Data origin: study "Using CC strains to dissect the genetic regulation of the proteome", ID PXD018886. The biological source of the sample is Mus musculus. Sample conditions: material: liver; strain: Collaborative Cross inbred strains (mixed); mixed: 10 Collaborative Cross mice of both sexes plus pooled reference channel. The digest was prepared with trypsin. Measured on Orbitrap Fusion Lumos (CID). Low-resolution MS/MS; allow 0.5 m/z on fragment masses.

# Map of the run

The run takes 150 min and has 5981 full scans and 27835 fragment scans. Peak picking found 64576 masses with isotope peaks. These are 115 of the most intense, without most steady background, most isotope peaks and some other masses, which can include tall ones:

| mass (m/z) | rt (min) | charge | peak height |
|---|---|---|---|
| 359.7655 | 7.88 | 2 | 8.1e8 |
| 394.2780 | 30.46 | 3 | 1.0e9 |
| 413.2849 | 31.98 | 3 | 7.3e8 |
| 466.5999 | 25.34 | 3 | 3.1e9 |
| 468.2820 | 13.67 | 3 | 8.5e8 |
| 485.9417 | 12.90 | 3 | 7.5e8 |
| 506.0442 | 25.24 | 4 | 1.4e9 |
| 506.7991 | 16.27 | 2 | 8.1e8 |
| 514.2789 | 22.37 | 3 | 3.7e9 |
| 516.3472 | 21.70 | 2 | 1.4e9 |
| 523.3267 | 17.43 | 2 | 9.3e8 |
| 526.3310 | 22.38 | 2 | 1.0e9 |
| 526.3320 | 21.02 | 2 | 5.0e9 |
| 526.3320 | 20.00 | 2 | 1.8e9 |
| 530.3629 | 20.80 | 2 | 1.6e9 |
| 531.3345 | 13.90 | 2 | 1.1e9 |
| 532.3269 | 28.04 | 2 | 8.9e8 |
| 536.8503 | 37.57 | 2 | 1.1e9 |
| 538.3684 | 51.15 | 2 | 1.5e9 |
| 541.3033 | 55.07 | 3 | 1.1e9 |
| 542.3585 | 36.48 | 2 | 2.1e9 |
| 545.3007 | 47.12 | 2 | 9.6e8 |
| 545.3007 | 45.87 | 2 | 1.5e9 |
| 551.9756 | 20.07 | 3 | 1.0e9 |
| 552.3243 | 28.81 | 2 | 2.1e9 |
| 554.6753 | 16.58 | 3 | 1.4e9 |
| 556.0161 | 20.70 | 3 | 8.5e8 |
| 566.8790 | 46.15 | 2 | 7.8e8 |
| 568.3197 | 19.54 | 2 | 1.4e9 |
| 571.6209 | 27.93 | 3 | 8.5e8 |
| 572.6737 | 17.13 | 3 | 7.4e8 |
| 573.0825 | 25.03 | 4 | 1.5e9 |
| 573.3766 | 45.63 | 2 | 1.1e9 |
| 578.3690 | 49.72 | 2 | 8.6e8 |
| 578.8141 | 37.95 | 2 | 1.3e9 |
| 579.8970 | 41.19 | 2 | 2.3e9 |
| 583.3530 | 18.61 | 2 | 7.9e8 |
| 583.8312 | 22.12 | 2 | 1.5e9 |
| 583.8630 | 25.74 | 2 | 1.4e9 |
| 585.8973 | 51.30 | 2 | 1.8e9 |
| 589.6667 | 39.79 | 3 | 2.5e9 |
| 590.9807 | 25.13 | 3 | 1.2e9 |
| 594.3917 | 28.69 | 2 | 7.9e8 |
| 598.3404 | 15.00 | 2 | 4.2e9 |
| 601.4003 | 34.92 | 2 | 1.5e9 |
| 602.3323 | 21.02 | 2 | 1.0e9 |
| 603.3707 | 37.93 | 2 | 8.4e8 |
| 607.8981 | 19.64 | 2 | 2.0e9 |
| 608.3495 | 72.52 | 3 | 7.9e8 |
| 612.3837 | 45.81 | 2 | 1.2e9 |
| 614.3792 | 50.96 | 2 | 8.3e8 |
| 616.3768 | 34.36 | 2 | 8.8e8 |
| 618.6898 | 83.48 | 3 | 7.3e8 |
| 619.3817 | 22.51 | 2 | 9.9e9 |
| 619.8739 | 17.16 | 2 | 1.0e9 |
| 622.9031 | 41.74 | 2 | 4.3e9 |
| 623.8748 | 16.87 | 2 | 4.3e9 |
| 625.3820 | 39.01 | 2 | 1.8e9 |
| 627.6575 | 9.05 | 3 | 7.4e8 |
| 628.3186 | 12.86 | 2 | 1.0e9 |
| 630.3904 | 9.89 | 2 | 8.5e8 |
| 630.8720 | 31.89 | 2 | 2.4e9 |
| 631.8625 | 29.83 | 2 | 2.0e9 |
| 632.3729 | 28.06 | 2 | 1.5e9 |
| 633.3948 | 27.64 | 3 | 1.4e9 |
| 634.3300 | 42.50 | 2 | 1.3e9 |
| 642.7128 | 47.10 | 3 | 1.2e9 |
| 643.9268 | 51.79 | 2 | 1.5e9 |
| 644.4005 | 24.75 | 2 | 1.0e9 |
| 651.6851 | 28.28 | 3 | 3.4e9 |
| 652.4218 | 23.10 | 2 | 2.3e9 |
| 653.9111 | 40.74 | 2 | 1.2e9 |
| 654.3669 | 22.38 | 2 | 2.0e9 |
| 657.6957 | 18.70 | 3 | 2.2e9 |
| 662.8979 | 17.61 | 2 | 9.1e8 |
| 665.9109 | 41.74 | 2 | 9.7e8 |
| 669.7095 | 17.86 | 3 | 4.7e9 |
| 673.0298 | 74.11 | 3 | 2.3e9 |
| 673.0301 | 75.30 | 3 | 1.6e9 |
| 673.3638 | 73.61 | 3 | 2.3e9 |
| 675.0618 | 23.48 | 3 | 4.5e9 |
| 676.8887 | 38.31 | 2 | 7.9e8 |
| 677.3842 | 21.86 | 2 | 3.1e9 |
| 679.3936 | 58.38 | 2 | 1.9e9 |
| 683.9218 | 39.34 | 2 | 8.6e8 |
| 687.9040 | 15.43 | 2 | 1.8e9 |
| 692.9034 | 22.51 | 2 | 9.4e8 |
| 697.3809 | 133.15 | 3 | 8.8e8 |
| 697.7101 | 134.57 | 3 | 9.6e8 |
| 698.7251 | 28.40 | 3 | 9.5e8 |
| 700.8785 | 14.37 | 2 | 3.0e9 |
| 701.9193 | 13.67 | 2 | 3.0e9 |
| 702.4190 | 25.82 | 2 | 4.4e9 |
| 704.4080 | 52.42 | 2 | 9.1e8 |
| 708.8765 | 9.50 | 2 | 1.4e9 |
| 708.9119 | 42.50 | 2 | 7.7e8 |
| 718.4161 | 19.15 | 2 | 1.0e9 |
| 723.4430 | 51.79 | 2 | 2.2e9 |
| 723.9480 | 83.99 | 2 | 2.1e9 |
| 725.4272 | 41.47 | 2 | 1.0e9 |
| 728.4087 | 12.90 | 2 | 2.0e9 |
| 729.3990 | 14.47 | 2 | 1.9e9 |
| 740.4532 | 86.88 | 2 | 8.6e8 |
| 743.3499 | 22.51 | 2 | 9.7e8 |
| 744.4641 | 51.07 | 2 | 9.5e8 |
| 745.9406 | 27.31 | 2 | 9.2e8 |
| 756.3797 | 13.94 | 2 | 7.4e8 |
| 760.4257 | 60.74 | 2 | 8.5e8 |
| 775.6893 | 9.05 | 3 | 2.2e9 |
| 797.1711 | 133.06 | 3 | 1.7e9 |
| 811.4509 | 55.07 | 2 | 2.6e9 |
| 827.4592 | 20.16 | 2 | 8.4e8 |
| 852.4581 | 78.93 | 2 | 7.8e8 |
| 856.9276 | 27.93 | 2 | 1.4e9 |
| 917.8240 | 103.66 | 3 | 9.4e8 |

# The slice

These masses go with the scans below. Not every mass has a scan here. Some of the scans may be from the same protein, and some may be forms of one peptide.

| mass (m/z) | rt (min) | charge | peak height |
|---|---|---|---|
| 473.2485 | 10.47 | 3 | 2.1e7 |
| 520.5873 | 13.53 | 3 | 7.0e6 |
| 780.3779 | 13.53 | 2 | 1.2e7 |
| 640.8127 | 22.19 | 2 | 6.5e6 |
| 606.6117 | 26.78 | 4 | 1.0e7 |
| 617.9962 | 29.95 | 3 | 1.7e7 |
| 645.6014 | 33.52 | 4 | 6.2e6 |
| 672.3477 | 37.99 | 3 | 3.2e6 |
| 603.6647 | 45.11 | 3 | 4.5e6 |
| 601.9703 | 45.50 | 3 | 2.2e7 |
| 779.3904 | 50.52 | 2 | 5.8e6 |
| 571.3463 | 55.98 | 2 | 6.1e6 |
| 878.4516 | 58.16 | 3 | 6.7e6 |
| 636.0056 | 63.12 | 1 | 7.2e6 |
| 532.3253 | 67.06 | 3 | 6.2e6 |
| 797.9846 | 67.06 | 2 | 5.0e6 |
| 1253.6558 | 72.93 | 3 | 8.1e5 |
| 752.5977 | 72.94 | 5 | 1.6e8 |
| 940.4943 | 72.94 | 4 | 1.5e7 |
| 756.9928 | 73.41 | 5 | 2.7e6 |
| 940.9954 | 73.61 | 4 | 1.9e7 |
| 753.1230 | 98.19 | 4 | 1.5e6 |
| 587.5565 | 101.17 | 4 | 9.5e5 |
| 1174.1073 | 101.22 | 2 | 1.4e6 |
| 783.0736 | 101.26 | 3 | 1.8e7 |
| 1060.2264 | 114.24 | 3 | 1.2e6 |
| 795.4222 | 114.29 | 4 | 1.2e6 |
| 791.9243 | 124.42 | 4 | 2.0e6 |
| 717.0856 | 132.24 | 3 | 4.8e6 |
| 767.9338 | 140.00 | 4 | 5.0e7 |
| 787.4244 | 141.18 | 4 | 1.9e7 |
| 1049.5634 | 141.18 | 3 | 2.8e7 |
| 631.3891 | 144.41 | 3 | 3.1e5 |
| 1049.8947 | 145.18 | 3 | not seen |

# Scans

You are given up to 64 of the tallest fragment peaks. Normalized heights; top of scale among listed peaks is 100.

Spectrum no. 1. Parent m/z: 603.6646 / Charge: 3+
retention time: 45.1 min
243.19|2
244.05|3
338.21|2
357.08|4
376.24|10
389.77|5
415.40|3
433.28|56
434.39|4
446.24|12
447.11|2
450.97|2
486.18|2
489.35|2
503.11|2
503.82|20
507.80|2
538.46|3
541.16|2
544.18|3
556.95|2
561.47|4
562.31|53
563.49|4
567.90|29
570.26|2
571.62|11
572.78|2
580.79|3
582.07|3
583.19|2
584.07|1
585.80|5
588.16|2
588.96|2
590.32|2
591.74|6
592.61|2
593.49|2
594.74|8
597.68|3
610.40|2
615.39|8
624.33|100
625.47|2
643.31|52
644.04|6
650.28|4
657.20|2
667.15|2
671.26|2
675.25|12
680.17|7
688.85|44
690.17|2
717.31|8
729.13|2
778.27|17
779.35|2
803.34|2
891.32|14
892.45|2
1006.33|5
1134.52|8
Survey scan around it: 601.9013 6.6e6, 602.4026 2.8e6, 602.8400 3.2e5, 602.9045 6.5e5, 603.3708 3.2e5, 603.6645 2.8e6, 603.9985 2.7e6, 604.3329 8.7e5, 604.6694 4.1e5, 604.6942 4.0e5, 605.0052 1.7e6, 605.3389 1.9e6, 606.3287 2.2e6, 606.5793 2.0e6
Call: [+229.1629]-GTDFQLN[+0.9840]QLEGK[+229.1629], 98%
Protein: Serotransferrin (Tf, Q921I1)
What each peak is:
- y1, 376.24
- y2, 433.28
- y3, 562.31
- y4, 675.25
- y4(2+), 338.21
- y5, 803.34
- b3, 503.11
- b4, 650.28
- b5, 778.27
- b6, 891.32
- b6(2+), 446.24
- b7, 1006.33
- b7(2+), 503.82
- b8, 1134.52
- b8(2+), 567.90
- b9(2+), 624.33
- b10(2+), 688.85
- b11(2+), 717.31
- y3-18, 544.18
- b9-18(2+), 615.39
- y8-18(2+) or y8-17(2+), 571.62
- precursor-18(3+), 597.68
- y2+i, 434.39
- y3+i, 563.49
- b5+i, 779.35
- b6+i, 892.45

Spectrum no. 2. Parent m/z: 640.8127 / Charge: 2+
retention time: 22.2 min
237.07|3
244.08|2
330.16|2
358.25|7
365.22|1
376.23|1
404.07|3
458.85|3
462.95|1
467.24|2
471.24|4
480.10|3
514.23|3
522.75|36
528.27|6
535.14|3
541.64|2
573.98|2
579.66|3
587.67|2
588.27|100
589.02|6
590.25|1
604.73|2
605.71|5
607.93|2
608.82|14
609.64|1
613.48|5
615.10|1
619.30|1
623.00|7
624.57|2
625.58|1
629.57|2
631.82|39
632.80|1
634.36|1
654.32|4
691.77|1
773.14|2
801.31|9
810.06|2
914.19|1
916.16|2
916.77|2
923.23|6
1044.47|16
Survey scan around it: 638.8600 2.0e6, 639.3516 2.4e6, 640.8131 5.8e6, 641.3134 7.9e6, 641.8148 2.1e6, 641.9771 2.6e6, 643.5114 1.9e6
Call: [+229.1629]-QLGLC[+57.0215]DQMS, 99%
Protein: Uridine phosphorylase 2 (Upp2, Q8CGR7)
What each peak is:
- y2, 237.07
- y4, 480.10
- y8, 923.23
- b1, 358.25
- b2, 471.24
- b3, 528.27
- b5, 801.31
- b7, 1044.47
- precursor-18(2+), 631.82

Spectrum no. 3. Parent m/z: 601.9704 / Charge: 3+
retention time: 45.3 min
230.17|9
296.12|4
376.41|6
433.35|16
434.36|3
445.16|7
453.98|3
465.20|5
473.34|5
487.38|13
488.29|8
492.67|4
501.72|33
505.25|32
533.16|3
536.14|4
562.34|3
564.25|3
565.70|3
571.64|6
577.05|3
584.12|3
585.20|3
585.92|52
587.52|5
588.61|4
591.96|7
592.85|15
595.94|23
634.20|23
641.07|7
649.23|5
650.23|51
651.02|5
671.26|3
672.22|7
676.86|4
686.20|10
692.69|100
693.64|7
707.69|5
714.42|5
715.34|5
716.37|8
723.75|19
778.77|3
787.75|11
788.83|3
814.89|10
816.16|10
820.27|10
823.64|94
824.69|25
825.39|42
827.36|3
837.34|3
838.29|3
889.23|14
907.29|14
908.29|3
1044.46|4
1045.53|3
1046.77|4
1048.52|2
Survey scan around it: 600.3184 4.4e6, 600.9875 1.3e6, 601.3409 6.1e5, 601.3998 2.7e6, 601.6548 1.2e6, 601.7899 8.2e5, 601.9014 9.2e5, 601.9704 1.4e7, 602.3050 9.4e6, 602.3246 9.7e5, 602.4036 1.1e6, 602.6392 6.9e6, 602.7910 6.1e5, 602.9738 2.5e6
Call: [+229.1629]-C[+57.0215]DEWSIISEGK[+229.1629] plus a sodium ion in place of a proton (+21.982 Da), site not determined, 90%
Protein: Serotransferrin (Tf, Q921I1)
What each peak is:
- y2, 433.35
- y4, 671.26
- y7(2+), 492.67
- y8(2+), 585.92
- y9(2+), 650.23
- b2, 505.25
- b3, 634.20
- b4, 820.27
- b5, 907.29
- b9(2+), 686.20
- b5-18, 889.23
- b6-18(2+), 501.72
- precursor-18(3+), 595.94
- y2+i, 434.36
- b5+i, 908.29

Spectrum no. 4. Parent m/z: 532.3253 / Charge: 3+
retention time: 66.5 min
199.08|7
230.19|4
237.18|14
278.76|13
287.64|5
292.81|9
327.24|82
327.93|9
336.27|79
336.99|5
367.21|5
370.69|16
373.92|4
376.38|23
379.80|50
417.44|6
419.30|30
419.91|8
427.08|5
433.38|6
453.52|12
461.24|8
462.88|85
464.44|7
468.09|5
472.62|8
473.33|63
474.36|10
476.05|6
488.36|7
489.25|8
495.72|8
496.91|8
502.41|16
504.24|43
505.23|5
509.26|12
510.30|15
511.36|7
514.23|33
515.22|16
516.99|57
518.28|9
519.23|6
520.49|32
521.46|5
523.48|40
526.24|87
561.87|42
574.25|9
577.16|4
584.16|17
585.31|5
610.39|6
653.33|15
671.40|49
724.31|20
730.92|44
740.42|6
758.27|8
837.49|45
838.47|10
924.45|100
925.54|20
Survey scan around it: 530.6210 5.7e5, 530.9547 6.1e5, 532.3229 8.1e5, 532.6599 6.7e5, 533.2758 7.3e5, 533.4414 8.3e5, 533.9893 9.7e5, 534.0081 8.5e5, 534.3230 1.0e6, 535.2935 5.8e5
Call: [+229.1629]-ALYFISPTPK[+229.1629], 99%
Protein: Syntaxin-binding protein 3 (Stxbp3, Q60770)
What each peak is:
- y1, 376.38
- y2, 473.33
- y2(2+), 237.18
- y3, 574.25
- y3(2+), 287.64
- y4, 671.40
- y4(2+), 336.27
- y5(2+), 379.80
- y7(2+), 510.30
- b4, 724.31
- b5, 837.49
- b5(2+), 419.30
- b6, 924.45
- b6(2+), 462.88
- b8(2+), 561.87
- b9(2+), 610.39
- y4-18, 653.33
- y5-18, 740.42
- y5-18(2+), 370.69
- b7-18(2+), 502.41
- precursor-18(3+), 526.24
- y2+i, 474.36
- b5+i, 838.47
- b6+i, 925.54

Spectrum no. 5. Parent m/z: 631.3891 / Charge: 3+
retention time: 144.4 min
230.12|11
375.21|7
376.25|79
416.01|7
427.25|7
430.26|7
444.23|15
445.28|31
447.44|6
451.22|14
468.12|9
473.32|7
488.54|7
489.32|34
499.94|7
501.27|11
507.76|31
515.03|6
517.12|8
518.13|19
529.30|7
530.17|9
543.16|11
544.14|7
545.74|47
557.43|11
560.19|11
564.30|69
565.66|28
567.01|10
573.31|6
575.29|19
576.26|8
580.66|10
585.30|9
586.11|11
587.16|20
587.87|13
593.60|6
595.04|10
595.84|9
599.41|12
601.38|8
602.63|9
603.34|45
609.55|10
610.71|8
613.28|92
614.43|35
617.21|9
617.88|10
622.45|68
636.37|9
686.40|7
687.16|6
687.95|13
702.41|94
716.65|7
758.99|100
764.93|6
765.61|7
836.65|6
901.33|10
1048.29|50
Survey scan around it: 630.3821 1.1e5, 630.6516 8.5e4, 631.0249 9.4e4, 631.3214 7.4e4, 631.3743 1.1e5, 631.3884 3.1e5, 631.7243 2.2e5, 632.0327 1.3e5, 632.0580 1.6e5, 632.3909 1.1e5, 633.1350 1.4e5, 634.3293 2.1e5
Call: [+229.1629]-TLGSLEALLEFLK[+229.1629], 90%
Protein: Eukaryotic translation initiation factor 5B (Eif5b, Q05D44)
What each peak is:
- y1, 376.25
- y2, 489.32
- y3, 636.37
- b2, 444.23
- b3, 501.27
- b7, 901.33
- b7(2+), 451.22
- b8(2+), 507.76
- b9(2+), 564.30
- b11(2+), 702.41
- b12(2+), 758.99
- a3, 473.32

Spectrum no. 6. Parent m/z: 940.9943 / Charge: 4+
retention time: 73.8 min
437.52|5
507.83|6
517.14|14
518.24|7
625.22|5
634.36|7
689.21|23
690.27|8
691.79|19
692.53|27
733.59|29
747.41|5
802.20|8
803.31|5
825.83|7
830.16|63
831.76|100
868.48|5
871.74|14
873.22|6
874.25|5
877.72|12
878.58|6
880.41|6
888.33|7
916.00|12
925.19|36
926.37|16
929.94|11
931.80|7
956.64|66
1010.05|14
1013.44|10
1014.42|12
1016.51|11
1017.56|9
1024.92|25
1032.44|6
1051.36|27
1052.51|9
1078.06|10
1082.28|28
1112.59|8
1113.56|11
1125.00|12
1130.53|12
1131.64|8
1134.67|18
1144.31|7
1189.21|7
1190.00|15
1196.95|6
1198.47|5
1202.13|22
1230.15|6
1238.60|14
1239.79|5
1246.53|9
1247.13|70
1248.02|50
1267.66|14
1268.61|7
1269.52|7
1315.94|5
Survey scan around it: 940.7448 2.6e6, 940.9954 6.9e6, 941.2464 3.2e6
Call: [+229.1629]-TADGDLAGTVHPQLQ[+0.9840]DHDFEPLRPGEPIFK[+229.1629] at M+1, 65%; [+229.1629]-TADGDLAGTVHPQLQDHDFEPLRPGEPIFK[+229.1629] at M+2, 10%; [+229.1629]-TADGDLAGTVHPQ[+0.9840]LQDHDFEPLRPGEPIFK[+229.1629] at M+1, 10%
Protein: N-acyl-aromatic-L-amino acid amidohydrolase (carboxylate-forming) (Acy3, Q91XE4)
What each peak is (top candidate):
- y4, 733.59
- y7, 1016.51
- y10(2+), 691.79
- y12(2+), 830.16
- y16(2+), 1078.06
- y17(2+), 1134.67
- y18(2+), 1198.47
- y19(2+), 1247.13
- y19(3+), 831.76
- y20(2+), 1315.94
- y20(3+), 877.72
- b3, 517.14
- b5, 689.21
- b6, 802.20
- b7, 873.22
- b10, 1130.53
- b11, 1267.66
- b16(2+), 925.19
- b18(2+), 1051.36
- b19(2+), 1125.00
- b26(3+), 1010.05
- b10-18, 1112.59
- y15(2+) or b9-18, 1013.44
- b3+i, 518.24
- b5+i, 690.27
- b6+i, 803.31
- b10+i, 1131.64

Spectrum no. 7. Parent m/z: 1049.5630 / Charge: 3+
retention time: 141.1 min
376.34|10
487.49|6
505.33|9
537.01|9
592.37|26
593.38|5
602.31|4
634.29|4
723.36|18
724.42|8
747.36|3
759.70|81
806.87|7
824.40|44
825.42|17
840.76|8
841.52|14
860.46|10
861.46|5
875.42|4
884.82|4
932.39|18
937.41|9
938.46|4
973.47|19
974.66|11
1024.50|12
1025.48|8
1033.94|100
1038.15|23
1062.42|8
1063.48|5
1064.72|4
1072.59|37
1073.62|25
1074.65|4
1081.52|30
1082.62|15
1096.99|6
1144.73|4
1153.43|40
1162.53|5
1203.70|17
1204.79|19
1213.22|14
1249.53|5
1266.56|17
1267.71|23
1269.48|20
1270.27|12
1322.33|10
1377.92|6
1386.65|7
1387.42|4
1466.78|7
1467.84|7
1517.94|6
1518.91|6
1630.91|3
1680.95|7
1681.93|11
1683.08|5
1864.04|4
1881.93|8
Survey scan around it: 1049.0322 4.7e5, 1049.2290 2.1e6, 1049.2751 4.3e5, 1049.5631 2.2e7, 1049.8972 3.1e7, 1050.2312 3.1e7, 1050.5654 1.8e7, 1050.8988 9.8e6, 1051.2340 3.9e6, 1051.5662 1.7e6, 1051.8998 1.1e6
Call: [+229.1629]-TTSDLLLVMSNLYSLNAGSLTMSEK[+229.1629], 99%
Protein: UTP--glucose-1-phosphate uridylyltransferase (Ugp2, Q91ZJ5)
What each peak is:
- y1, 376.34
- y2, 505.33
- y3, 592.37
- y4, 723.36
- y5, 824.40
- y6, 937.41
- y7, 1024.50
- y8, 1081.52
- y10, 1266.56
- y12, 1466.78
- y17(2+), 1038.15
- b4, 634.29
- b5, 747.36
- b6, 860.46
- b7, 973.47
- b8, 1072.59
- b8(2+), 537.01
- b9(2+), 602.31
- b12, 1517.94
- b12(2+), 759.70
- b13, 1680.95
- b13(2+), 840.76
- b17(2+), 1033.94
- b20(2+), 1162.53
- y10-17, 1249.53
- b14-18(2+), 875.42
- b15-17, 1864.04
- b20-18(2+), 1153.43
- b9 or b21-18(2+), 1203.70
- y3+i, 593.38
- y4+i, 724.42
- y5+i, 825.42
- b6+i, 861.46
- y6+i, 938.46
- b7+i, 974.66
- y7+i, 1025.48
- b8+i, 1073.62
- y8+i, 1082.62
- y12+i, 1467.84
- b12+i, 1518.91

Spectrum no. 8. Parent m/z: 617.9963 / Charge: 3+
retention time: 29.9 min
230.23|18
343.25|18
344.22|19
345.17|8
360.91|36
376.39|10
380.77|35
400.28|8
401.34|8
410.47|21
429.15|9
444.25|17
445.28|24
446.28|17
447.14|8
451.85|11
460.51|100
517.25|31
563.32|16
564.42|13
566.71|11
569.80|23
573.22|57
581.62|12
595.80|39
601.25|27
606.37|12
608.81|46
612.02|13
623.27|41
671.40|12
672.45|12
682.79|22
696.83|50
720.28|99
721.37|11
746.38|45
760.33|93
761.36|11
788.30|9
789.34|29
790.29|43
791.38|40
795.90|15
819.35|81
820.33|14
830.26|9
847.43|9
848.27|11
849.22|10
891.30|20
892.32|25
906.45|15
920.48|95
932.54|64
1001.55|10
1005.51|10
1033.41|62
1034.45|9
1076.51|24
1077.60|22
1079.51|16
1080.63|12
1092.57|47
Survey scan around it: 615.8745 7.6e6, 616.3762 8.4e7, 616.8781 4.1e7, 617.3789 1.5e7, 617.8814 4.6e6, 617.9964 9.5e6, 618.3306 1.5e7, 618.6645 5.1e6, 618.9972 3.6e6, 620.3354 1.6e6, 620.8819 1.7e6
Call: [+229.1629]-NTQFVLC[+57.0215]HYVVSR, 99%
Protein: Sterol 26-hydroxylase, mitochondrial (Cyp27a1, Q9DBG1)
What each peak is:
- y5, 623.27
- y6, 760.33
- y6(2+), 380.77
- y7, 920.48
- y8, 1033.41
- y8(2+), 517.25
- y9(2+), 566.71
- b1, 344.22
- b2, 445.28
- b3, 573.22
- b4, 720.28
- b5, 819.35
- b6, 932.54
- b7, 1092.57
- b9(2+), 696.83
- b10(2+), 746.38
- b11(2+), 795.90
- y3 or b4(2+), 360.91
- y7(2+) or y4, 460.51
- b8-18(2+) or y5-17, 606.37
- precursor-18(3+), 612.02
- b4+i, 721.37
- y6+i, 761.36
- b5+i, 820.33
- y8+i, 1034.45

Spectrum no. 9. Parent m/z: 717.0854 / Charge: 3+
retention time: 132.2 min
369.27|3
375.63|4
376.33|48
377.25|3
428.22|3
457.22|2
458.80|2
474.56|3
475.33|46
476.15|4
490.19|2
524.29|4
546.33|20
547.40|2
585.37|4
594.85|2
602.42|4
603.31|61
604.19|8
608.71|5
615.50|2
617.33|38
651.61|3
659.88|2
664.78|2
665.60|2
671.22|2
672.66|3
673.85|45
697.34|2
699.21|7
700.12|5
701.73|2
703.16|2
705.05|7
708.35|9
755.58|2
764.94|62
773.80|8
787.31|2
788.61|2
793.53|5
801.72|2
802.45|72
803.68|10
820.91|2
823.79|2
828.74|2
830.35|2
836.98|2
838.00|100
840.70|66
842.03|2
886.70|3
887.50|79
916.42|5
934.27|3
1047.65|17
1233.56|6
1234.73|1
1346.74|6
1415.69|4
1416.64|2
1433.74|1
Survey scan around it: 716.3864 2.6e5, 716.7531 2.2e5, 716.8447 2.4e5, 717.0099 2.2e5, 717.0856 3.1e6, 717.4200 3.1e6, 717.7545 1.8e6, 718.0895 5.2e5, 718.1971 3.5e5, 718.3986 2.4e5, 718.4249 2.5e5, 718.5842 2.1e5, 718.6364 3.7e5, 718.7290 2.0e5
Call: [+229.1629]-IFNTN[+0.9840]NLWISLGAVK[+229.1629], 40%; [+229.1629]-IFNTNN[+0.9840]LWISLGAVK[+229.1629], 35%; [+229.1629]-IFN[+0.9840]TNNLWISLGAVK[+229.1629], 25%
Protein: UTP--glucose-1-phosphate uridylyltransferase (Ugp2, Q91ZJ5)
What each peak is (top candidate):
- y1, 376.33
- y2, 475.33
- y3, 546.33
- y4, 603.31
- b2, 490.19
- b6, 934.27
- b7, 1047.65
- b7(2+), 524.29
- b8, 1233.56
- b8(2+), 617.33
- b9, 1346.74
- b9(2+), 673.85
- b10, 1433.74
- b12(2+), 802.45
- b13(2+), 838.00
- b14(2+), 887.50
- y4-18, 585.37
- b9-18(2+), 664.78
- b10-18, 1415.69
- b10-18(2+), 708.35
- b12-18(2+), 793.53
- y1+i, 377.25
- y2+i, 476.15
- y3+i, 547.40
- b8+i, 1234.73
- b10-18+i, 1416.64

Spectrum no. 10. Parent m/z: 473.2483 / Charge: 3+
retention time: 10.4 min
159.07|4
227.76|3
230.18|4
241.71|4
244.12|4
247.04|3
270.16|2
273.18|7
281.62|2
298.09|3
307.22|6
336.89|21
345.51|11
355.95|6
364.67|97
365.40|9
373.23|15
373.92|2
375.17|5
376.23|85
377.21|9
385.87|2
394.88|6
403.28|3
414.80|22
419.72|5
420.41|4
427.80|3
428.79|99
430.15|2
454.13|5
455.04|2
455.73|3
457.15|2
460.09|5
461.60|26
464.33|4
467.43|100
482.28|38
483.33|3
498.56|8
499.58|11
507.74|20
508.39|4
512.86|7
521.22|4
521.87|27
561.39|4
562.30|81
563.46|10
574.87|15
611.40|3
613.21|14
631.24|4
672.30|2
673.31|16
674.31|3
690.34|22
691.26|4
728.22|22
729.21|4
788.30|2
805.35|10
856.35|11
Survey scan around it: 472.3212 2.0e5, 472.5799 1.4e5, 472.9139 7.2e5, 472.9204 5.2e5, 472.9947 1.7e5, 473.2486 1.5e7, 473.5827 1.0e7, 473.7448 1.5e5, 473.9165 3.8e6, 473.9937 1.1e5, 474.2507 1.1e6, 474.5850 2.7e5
Call: [+229.1629]-DHMDQWK[+229.1629], 99%
Protein: Sterol 26-hydroxylase, mitochondrial (Cyp27a1, Q9DBG1)
What each peak is:
- y1, 376.23
- y2, 562.30
- y3, 690.34
- y4, 805.35
- y4(2+), 403.28
- b2, 482.28
- b3, 613.21
- b4, 728.22
- b4(2+), 364.67
- b5, 856.35
- b5(2+), 428.79
- b6(2+), 521.87
- y3-17, 673.31
- precursor-18(3+), 467.43
- immonium W, 159.07
- y1+i, 377.21
- b2+i, 483.33
- y2+i, 563.46
- y3-17+i, 674.31
- y3+i, 691.26
- b4+i, 729.21

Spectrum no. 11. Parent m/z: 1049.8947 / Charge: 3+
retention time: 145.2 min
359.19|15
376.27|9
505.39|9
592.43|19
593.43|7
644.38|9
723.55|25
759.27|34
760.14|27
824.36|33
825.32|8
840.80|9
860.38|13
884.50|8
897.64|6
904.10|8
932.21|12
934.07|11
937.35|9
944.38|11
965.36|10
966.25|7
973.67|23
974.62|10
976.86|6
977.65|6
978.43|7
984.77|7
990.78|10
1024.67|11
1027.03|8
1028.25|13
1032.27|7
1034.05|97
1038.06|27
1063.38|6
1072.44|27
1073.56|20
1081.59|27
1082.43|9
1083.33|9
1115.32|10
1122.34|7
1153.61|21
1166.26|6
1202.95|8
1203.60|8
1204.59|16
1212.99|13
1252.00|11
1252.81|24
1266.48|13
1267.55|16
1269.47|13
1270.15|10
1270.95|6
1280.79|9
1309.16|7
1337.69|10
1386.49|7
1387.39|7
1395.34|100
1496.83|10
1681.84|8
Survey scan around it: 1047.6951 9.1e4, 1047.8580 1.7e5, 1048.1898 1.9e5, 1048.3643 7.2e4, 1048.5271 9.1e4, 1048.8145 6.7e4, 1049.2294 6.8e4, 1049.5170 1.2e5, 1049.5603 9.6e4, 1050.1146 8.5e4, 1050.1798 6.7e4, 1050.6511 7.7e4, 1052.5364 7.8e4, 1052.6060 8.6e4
Call: [+229.1629]-TTSDLLLVMSNLYSLNAGSLTMSEK[+229.1629] at M+1, 50%; [+229.1629]-TTSDLLLVMSNLYSLN[+0.9840]AGSLTMSEK[+229.1629], 20%; [+229.1629]-TTSDLLLVMSN[+0.9840]LYSLNAGSLTMSEK[+229.1629], 5%
Protein: UTP--glucose-1-phosphate uridylyltransferase (Ugp2, Q91ZJ5), if the peptide is right
What each peak is (top candidate):
- y1, 376.27
- y2, 505.39
- y3, 592.43
- y4, 723.55
- y5, 824.36
- y6, 937.35
- y8, 1081.59
- y10, 1266.48
- y17(2+), 1038.06
- b6, 860.38
- b7, 973.67
- b9, 1203.60
- b12(2+), 759.27
- b13(2+), 840.80
- b14(2+), 884.50
- b17(2+), 1034.05
- b21(2+), 1212.99
- b24(2+), 1386.49
- y1-17, 359.19
- b15-18(2+), 932.21
- y7 or b17-18(2+), 1024.67
- y3+i, 593.43
- y5+i, 825.32
- b7+i, 974.62
- y8+i, 1082.43

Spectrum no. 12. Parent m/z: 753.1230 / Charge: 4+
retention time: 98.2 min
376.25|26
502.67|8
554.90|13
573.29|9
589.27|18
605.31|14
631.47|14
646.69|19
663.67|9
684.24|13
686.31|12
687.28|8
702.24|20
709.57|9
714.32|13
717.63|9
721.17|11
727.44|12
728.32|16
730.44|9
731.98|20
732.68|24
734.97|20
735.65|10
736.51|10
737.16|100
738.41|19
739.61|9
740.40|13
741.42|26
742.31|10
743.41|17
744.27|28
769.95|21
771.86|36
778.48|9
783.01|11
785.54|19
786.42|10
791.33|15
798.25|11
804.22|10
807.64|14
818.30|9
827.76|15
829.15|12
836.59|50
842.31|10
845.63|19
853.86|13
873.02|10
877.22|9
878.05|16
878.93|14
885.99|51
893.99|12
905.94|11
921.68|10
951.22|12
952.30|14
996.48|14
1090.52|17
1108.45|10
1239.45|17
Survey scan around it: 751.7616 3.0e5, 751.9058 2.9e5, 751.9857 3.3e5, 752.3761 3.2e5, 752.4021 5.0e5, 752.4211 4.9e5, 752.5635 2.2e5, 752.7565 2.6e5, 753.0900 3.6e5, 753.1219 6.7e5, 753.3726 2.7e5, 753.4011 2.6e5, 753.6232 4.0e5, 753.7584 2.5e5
Call: [+229.1629]-LDFWDDSMVEFM[+15.9949]THHGNLNVK[+229.1629], 98%
Protein: Arf-GAP with dual PH domain-containing protein 2 (Adap2, Q8R2V5)
What each peak is:
- y1, 376.25
- y3, 589.27
- y11(2+), 771.86
- y12(2+), 836.59
- y13(2+), 885.99
- b3, 605.31
- b4, 791.33
- b7, 1108.45
- b8, 1239.45
- y4 or y16(3+), 702.24

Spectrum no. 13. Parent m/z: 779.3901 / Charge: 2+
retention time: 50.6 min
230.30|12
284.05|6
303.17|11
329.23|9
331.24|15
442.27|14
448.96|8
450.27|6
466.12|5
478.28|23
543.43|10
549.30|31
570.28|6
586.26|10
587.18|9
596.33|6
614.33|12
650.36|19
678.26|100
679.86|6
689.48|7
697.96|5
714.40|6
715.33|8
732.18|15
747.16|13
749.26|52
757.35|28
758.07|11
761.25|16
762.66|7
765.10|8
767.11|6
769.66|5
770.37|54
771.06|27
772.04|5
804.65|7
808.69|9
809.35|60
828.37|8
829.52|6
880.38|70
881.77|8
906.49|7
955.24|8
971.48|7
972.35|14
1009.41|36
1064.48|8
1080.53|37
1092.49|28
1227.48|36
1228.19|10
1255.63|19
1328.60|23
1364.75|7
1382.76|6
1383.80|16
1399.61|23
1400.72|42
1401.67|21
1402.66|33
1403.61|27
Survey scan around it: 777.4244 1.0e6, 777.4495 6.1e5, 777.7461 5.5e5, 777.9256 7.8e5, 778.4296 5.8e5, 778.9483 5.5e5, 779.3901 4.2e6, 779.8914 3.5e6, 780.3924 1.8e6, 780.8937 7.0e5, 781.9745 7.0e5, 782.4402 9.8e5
Call: [+229.1629]-TFAEMPWYQR, 99%
Protein: Regulator of microtubule dynamics protein 1 (Rmdn1, Q9DCV4)
What each peak is:
- y3, 466.12
- y5, 749.26
- y6, 880.38
- y7, 1009.41
- y8, 1080.53
- y9, 1227.48
- y9(2+), 614.33
- b1, 331.24
- b2, 478.28
- b3, 549.30
- b4, 678.26
- b5, 809.35
- b6, 906.49
- b7, 1092.49
- b8, 1255.63
- a2, 450.27
- a4, 650.36
- a7, 1064.48
- y2 or a1, 303.17
- precursor-18(2+), 770.37

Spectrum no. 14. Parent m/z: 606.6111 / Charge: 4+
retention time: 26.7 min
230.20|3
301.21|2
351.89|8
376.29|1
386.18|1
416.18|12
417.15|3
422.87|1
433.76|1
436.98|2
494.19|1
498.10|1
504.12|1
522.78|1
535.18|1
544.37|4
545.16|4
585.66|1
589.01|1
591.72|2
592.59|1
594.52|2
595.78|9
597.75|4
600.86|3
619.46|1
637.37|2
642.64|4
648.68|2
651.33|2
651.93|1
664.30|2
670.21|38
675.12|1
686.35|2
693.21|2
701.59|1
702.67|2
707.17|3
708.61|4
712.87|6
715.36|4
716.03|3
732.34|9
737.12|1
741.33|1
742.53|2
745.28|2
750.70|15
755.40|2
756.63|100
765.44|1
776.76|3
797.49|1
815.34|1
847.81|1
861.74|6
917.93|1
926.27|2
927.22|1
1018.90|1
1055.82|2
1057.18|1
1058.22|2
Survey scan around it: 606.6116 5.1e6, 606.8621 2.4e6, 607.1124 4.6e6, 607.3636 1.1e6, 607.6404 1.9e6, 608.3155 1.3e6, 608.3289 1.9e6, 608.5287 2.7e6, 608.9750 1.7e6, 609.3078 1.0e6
Call: [+229.1629]-ADVK[+229.1629]GGTLTQYEGK[+229.1629]LR, 99%
Protein: UTP--glucose-1-phosphate uridylyltransferase (Ugp2, Q91ZJ5)
What each peak is:
- y4(2+), 351.89
- y12(2+), 776.76
- y14(3+), 670.21
- y15(3+), 708.61
- b2, 416.18
- b7(2+), 544.37
- b8(2+), 600.86
- b9(2+), 651.33
- b10(2+), 715.36
- b12(2+), 861.74
- b14(3+), 712.87
- b15(3+), 750.70
- b9-18(2+), 642.64
- b2+i, 417.15

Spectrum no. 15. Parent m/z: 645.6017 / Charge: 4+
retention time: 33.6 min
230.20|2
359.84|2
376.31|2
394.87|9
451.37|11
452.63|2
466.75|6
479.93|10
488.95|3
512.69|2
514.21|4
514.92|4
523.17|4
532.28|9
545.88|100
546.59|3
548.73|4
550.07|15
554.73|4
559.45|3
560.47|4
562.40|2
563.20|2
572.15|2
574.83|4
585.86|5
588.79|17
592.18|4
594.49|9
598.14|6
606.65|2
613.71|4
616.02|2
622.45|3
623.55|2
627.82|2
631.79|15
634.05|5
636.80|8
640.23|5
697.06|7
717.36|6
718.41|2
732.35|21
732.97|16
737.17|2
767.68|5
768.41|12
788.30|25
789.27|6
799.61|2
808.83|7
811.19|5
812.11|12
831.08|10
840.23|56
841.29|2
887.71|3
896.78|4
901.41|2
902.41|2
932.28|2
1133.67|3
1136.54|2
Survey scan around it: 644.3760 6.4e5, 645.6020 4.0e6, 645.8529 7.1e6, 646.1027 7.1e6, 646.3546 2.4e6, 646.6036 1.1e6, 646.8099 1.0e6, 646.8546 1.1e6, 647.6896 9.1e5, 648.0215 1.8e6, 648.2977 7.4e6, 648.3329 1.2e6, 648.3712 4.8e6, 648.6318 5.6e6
Call: [+229.1629]-TAR[+0.9840]TQIGSTWWGSQAERGK[+229.1629], 20%; [+229.1629]-TARTQ[+0.9840]IGSTWWGSQAERGK[+229.1629], 15%
Protein: Glutamine--fructose-6-phosphate aminotransferase [isomerizing] 1 (Gfpt1, P47856), if the peptide is right
What each peak is (top candidate):
- y1, 376.31
- y10(2+), 717.36
- y13(2+), 840.23
- b3, 559.45
- b5(2+), 394.87
- b6, 901.41
- b6(2+), 451.37
- b7(2+), 479.93
- y13-18(2+), 831.08
- b5 or b12(2+), 788.30

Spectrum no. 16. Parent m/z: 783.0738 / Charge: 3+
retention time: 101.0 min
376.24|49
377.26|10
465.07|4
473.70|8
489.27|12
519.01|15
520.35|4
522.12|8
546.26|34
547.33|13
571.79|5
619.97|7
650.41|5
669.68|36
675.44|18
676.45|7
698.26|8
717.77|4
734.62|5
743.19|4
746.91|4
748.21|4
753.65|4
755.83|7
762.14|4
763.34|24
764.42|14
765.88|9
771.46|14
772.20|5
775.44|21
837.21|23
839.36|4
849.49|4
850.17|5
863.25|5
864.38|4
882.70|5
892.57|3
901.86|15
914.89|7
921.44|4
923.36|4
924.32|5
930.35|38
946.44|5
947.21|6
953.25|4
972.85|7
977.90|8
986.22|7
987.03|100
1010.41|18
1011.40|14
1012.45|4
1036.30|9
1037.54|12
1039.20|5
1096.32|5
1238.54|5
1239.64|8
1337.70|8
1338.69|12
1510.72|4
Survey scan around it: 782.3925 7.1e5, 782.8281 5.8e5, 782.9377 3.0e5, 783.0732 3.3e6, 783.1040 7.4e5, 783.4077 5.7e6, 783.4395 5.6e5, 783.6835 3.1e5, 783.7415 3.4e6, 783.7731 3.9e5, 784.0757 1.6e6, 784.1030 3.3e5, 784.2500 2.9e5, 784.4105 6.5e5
Call: [+229.1629]-WYAIC[+57.0215]ISDVGDYEGIK[+229.1629], 99%
Protein: Regulator of microtubule dynamics protein 1 (Rmdn1, Q9DCV4)
What each peak is:
- y1, 376.24
- y2, 489.27
- y3, 546.26
- y4, 675.44
- y7, 1010.41
- y13(2+), 849.49
- b3, 650.41
- b4, 763.34
- b5, 923.36
- b8, 1238.54
- b8(2+), 619.97
- b9, 1337.70
- b9(2+), 669.68
- b10(2+), 698.26
- b12(2+), 837.21
- b13(2+), 901.86
- b14(2+), 930.35
- y1+i, 377.26
- y3+i, 547.33
- y4+i, 676.45
- b4+i, 764.42
- y7+i, 1011.40

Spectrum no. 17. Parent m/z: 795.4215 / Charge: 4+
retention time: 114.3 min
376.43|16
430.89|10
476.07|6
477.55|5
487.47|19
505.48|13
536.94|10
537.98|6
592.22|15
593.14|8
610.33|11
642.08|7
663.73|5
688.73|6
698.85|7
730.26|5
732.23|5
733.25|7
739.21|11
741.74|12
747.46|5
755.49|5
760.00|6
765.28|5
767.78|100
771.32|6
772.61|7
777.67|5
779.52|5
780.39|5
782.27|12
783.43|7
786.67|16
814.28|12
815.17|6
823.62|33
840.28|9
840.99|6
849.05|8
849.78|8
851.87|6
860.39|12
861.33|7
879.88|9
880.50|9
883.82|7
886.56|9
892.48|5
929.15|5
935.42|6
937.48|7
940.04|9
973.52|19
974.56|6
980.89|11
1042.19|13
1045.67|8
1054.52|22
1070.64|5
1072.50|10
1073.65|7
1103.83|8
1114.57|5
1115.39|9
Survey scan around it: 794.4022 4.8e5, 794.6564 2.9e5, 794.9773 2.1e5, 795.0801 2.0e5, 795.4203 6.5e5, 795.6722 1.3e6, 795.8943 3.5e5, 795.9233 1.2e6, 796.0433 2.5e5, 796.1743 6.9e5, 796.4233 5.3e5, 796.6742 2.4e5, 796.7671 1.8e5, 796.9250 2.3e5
Compared with scan 7, the neutral mass is about 31.99 Da heavier. Recurring here: that scan's b6, b7, b8, b8(2+) and y3.
Call: [+229.1629]-TTSDLLLVM[+15.9949]SNLYSLNAGSLTM[+15.9949]SEK[+229.1629], 99%
Protein: UTP--glucose-1-phosphate uridylyltransferase (Ugp2, Q91ZJ5)
What each peak is:
- y3, 592.22
- y4, 739.21
- y5, 840.28
- y12(2+), 741.74
- y13(2+), 823.62
- y14(2+), 879.88
- y16(2+), 980.89
- b6, 860.39
- b7, 973.52
- b8, 1072.50
- b8(2+), 536.94
- b9(2+), 610.33
- b12(2+), 767.78
- b14(2+), 892.48
- y6-18, 935.42
- b15-18(2+), 940.04
- b6+i, 861.33
- b7+i, 974.56
- b8+i, 1073.65

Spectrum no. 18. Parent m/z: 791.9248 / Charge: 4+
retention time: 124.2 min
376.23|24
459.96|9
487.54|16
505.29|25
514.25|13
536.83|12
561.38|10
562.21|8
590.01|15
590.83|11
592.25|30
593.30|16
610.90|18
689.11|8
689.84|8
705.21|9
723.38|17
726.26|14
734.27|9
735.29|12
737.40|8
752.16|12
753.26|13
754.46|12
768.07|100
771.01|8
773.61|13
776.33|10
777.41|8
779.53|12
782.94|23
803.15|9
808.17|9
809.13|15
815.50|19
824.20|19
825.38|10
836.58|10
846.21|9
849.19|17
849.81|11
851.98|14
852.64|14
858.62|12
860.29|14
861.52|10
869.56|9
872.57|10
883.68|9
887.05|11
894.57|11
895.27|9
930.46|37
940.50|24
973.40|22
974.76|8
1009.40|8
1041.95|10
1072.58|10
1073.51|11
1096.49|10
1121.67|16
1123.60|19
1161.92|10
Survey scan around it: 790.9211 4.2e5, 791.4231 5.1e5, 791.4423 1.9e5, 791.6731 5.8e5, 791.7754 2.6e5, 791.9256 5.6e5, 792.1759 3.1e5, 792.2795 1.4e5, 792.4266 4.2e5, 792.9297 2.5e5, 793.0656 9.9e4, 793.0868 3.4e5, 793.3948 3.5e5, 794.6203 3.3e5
Call: [+229.1629]-TTSDLLLVM[+15.9949]SNLYSLNAGSLTMSEK[+229.1629] at M+2, 85%
Protein: UTP--glucose-1-phosphate uridylyltransferase (Ugp2, Q91ZJ5)
What each peak is:
- y1, 376.23
- y2, 505.29
- y3, 592.25
- y4, 723.38
- y5, 824.20
- y13(2+), 815.50
- b6, 860.29
- b7, 973.40
- b8, 1072.58
- b13(2+), 849.19
- y5+i, 825.38

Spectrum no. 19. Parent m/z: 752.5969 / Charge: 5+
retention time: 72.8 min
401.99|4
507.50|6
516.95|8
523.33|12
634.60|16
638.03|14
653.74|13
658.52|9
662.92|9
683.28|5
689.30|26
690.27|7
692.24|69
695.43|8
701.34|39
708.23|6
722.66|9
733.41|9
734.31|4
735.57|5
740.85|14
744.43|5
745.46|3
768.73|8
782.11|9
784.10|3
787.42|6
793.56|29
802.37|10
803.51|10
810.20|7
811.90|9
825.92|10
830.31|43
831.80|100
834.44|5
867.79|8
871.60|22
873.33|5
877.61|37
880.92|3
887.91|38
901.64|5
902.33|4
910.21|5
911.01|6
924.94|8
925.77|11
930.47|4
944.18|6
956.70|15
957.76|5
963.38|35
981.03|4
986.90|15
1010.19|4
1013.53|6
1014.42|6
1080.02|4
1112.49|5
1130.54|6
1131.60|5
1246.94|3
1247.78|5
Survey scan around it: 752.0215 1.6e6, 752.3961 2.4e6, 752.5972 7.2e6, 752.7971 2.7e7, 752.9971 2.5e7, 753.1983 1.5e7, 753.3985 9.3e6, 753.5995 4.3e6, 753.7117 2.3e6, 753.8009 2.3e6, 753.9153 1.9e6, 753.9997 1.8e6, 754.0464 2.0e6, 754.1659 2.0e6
Call: [+229.1629]-TADGDLAGTVHPQLQDHDFEPLRPGEPIFK[+229.1629], 99%
Protein: N-acyl-aromatic-L-amino acid amidohydrolase (carboxylate-forming) (Acy3, Q91XE4)
What each peak is:
- y2, 523.33
- y4, 733.41
- y10(2+), 692.24
- y12(2+), 830.31
- y13(2+), 887.91
- y19(3+), 831.80
- y20(3+), 877.61
- b5, 689.30
- b6, 802.37
- b7, 873.33
- b8, 930.47
- b10, 1130.54
- b11(2+), 634.60
- b15(2+), 867.79
- b16(2+), 924.94
- b17(3+), 662.92
- b18(3+), 701.34
- b10-18, 1112.49
- b5+i, 690.27
- y4+i, 734.31
- b10+i, 1131.60

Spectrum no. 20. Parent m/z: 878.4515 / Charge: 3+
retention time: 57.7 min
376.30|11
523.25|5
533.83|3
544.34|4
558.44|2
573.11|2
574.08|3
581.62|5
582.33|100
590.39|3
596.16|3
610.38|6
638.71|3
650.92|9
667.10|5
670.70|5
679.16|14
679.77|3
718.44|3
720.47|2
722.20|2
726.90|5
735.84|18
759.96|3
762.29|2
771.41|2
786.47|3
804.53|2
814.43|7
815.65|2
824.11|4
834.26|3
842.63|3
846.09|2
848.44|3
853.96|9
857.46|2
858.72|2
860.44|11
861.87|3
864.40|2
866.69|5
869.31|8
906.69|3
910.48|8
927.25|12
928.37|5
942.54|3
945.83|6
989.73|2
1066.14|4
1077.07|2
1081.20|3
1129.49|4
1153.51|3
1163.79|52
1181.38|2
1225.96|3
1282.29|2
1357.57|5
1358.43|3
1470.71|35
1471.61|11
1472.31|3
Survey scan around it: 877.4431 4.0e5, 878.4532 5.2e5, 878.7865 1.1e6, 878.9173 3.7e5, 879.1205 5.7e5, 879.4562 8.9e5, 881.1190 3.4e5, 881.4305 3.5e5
Call: [+42.0106]-SHNSQAFLSTNAGLPPSYETIK[+229.1629], 99%
Protein: Interferon-induced transmembrane protein 2 (Ifitm2, Q99J93)
What each peak is:
- y1, 376.30
- y3, 590.39
- y8, 1163.79
- y8(2+), 582.33
- y12(2+), 759.96
- y14(2+), 853.96
- b5, 596.16
- b7, 814.43
- b8, 927.25
- b12(2+), 650.92
- b13, 1357.57
- b13(2+), 679.16
- b14, 1470.71
- b14(2+), 735.84
- b8+i, 928.37
- b13+i, 1358.43
- b14+i, 1471.61

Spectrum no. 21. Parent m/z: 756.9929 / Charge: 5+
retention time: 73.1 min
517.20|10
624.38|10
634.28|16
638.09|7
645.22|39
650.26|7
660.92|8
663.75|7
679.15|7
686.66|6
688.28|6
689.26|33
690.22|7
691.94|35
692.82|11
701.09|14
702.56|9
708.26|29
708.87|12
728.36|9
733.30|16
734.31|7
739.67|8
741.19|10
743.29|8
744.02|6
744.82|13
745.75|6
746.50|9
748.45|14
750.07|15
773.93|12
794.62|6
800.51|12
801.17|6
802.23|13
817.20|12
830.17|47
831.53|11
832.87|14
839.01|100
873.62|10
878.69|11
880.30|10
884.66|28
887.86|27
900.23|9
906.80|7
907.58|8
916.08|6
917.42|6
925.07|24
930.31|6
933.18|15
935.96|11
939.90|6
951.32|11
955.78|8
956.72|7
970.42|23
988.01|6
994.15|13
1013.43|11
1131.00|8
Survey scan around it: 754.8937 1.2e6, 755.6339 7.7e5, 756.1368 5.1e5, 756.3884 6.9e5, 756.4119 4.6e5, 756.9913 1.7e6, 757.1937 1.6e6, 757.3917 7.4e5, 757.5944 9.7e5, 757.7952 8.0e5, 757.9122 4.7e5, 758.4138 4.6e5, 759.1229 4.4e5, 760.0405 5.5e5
Compared with scan 19, the neutral mass is about 21.98 Da heavier. The peaks in common include scan 19's b5, b6, b8, y4, y10(2+) and y12(2+). Moved by the same mass, divided by the ion's charge: scan 19's b16(2+) to 935.96, y19(3+) to 839.01.
Call: [+229.1629]-TADGDLAGTVHPQLQDHDFEPLRPGEPIFK[+229.1629] and a sodium ion in place of a proton (+21.982 Da), position not fixed by the fragments, 90%
Protein: N-acyl-aromatic-L-amino acid amidohydrolase (carboxylate-forming) (Acy3, Q91XE4)
What each peak is:
- y4, 733.30
- y10(2+), 691.94
- y12(2+), 830.17
- y19(3+), 839.01
- y22(3+), 951.32
- b3, 517.20
- b5, 689.26
- b6, 802.23
- b8, 930.31
- b16(2+), 935.96
- b9-18, 1013.43
- b5+i, 690.22
- y4+i, 734.31

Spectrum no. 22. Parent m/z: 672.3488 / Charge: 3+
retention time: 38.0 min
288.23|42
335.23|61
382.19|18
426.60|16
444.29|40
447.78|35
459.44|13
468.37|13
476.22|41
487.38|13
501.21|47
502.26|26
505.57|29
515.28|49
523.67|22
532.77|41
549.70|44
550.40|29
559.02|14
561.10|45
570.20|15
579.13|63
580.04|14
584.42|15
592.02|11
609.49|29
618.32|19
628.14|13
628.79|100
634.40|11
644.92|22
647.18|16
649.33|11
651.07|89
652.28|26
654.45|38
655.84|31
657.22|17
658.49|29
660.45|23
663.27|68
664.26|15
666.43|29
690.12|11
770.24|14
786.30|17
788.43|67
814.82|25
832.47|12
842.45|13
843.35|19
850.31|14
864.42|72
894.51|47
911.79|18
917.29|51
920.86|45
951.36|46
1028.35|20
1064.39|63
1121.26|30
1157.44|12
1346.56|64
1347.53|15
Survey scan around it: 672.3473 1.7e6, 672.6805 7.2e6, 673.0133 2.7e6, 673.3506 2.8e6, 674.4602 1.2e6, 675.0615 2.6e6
Call: [+229.1629]-N[+0.9840]GIC[+57.0215]LEM[+15.9949]GPQPQGVLR, 95%
Protein: N-acyl-aromatic-L-amino acid amidohydrolase (carboxylate-forming) (Acy3, Q91XE4)
What each peak is:
- y2, 288.23
- y4, 444.29
- y6(2+), 335.23
- y8, 894.51
- y8(2+), 447.78
- y9, 951.36
- y9(2+), 476.22
- y10(2+), 549.70
- b3, 515.28
- b5, 788.43
- b6, 917.29
- b6(2+), 459.44
- b7, 1064.39
- b8(2+), 561.10
- b10, 1346.56
- b12(2+), 786.30
- b13(2+), 814.82
- b14(2+), 864.42
- b15(2+), 920.86
- b4-18, 657.22
- a3, 487.38
- precursor-18(3+), 666.43
- b10+i, 1347.53

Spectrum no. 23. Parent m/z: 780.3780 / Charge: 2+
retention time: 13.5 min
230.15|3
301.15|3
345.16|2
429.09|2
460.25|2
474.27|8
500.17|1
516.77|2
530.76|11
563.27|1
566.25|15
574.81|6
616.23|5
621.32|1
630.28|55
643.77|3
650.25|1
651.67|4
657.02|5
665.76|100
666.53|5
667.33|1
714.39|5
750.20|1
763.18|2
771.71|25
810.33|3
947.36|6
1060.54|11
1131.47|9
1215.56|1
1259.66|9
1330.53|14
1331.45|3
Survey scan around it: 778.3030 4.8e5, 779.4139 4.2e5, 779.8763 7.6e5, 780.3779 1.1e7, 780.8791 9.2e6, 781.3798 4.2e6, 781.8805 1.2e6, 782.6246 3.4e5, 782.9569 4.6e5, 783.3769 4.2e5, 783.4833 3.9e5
Call: [+229.1629]-DFASC[+57.0215]HLAQAPN, 99%
Protein: Serotransferrin (Tf, Q921I1)
What each peak is:
- y2, 230.15
- y3, 301.15
- y4, 429.09
- y5, 500.17
- b1, 345.16
- b3, 563.27
- b4, 650.25
- b5, 810.33
- b6, 947.36
- b7, 1060.54
- b7(2+), 530.76
- b8, 1131.47
- b8(2+), 566.25
- b9, 1259.66
- b9(2+), 630.28
- b10, 1330.53
- b10(2+), 665.76
- b11(2+), 714.39
- b2-18, 474.27
- b10+i, 1331.45

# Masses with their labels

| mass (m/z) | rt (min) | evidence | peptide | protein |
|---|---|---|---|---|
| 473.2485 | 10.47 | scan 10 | [+229.1629]-DHMDQWK[+229.1629] | Cyp27a1 |
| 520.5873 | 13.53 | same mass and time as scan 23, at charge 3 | [+229.1629]-DFASC[+57.0215]HLAQAPN | Tf |
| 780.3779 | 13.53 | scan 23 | [+229.1629]-DFASC[+57.0215]HLAQAPN | Tf |
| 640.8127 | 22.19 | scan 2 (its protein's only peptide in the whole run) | [+229.1629]-QLGLC[+57.0215]DQMS | Upp2 (rests on one peptide) |
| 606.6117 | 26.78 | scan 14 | [+229.1629]-ADVK[+229.1629]GGTLTQYEGK[+229.1629]LR | Ugp2 |
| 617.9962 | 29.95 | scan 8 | [+229.1629]-NTQFVLC[+57.0215]HYVVSR | Cyp27a1 |
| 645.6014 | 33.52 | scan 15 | [+229.1629]-TAR[+0.9840]TQIGSTWWGSQAERGK[+229.1629] (only a guess) | Gfpt1, if the peptide is right |
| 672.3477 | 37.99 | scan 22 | [+229.1629]-N[+0.9840]GIC[+57.0215]LEM[+15.9949]GPQPQGVLR | Acy3 |
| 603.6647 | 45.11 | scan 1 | [+229.1629]-GTDFQLN[+0.9840]QLEGK[+229.1629] | Tf |
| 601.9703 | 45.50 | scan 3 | [+229.1629]-C[+57.0215]DEWSIISEGK[+229.1629] + a sodium ion in place of a proton (+21.982 Da) (site open) | Tf |
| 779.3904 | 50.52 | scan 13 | [+229.1629]-TFAEMPWYQR | Rmdn1 |
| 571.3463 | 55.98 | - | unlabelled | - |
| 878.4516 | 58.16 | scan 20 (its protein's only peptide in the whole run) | [+42.0106]-SHNSQAFLSTNAGLPPSYETIK[+229.1629] | Ifitm2 (rests on one peptide) |
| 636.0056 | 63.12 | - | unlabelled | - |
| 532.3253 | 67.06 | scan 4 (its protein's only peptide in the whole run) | [+229.1629]-ALYFISPTPK[+229.1629] | Stxbp3 (rests on one peptide) |
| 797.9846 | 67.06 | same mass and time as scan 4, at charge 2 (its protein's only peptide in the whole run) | [+229.1629]-ALYFISPTPK[+229.1629] | Stxbp3 (rests on one peptide) |
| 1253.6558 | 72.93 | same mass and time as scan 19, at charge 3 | [+229.1629]-TADGDLAGTVHPQLQDHDFEPLRPGEPIFK[+229.1629] | Acy3 |
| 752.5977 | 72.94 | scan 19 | [+229.1629]-TADGDLAGTVHPQLQDHDFEPLRPGEPIFK[+229.1629] | Acy3 |
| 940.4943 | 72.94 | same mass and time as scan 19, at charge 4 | [+229.1629]-TADGDLAGTVHPQLQDHDFEPLRPGEPIFK[+229.1629] | Acy3 |
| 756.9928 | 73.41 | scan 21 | [+229.1629]-TADGDLAGTVHPQLQDHDFEPLRPGEPIFK[+229.1629], carrying a sodium ion in place of a proton (+21.982 Da) at an undetermined site | Acy3 |
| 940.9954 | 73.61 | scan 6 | [+229.1629]-TADGDLAGTVHPQLQ[+0.9840]DHDFEPLRPGEPIFK[+229.1629] at M+1 (uncertain) | Acy3 |
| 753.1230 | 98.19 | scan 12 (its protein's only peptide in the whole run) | [+229.1629]-LDFWDDSMVEFM[+15.9949]THHGNLNVK[+229.1629] | Adap2 (rests on one peptide) |
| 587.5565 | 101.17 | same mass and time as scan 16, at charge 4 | [+229.1629]-WYAIC[+57.0215]ISDVGDYEGIK[+229.1629] | Rmdn1 |
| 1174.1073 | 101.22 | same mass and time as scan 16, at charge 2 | [+229.1629]-WYAIC[+57.0215]ISDVGDYEGIK[+229.1629] | Rmdn1 |
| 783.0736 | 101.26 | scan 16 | [+229.1629]-WYAIC[+57.0215]ISDVGDYEGIK[+229.1629] | Rmdn1 |
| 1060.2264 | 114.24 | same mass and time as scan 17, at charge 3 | [+229.1629]-TTSDLLLVM[+15.9949]SNLYSLNAGSLTM[+15.9949]SEK[+229.1629] | Ugp2 |
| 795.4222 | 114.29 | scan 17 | [+229.1629]-TTSDLLLVM[+15.9949]SNLYSLNAGSLTM[+15.9949]SEK[+229.1629] | Ugp2 |
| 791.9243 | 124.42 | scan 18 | [+229.1629]-TTSDLLLVM[+15.9949]SNLYSLNAGSLTMSEK[+229.1629] at M+2 | Ugp2 |
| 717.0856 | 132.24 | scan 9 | [+229.1629]-IFNTN[+0.9840]NLWISLGAVK[+229.1629] (site uncertain) | Ugp2 |
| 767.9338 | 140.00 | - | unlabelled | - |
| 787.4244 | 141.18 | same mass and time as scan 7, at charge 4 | [+229.1629]-TTSDLLLVMSNLYSLNAGSLTMSEK[+229.1629] | Ugp2 |
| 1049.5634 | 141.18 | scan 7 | [+229.1629]-TTSDLLLVMSNLYSLNAGSLTMSEK[+229.1629] | Ugp2 |
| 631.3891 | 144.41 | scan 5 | [+229.1629]-TLGSLEALLEFLK[+229.1629] | Eif5b |
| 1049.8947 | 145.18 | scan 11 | [+229.1629]-TTSDLLLVMSNLYSLNAGSLTMSEK[+229.1629] at M+1 (uncertain) | Ugp2, if the peptide is right |

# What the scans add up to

- Scans 1, 3 and 23: 3 peptides of Serotransferrin (Tf, Q921I1). These scans cover residues 123-134, 373-383 and 593-604 of its 697 residues.
- Scans 6, 19, 21 and 22: 2 peptides of N-acyl-aromatic-L-amino acid amidohydrolase (carboxylate-forming) (Acy3, Q91XE4). These scans cover residues 172-187 and 233-262 of its 318 residues.
- Scans 7, 9, 14, 17 and 18: 3 peptides of UTP--glucose-1-phosphate uridylyltransferase (Ugp2, Q91ZJ5). These scans cover residues 288-303, 326-340 and 397-421 of its 508 residues. Scan 11 may belong here too.
- Scans 8 and 10: 2 peptides of Sterol 26-hydroxylase, mitochondrial (Cyp27a1, Q9DBG1). These scans cover residues 130-136 and 424-436 of its 533 residues.
- Scans 13 and 16: 2 peptides of Regulator of microtubule dynamics protein 1 (Rmdn1, Q9DCV4). These scans cover residues 161-176 and 212-221 of its 305 residues.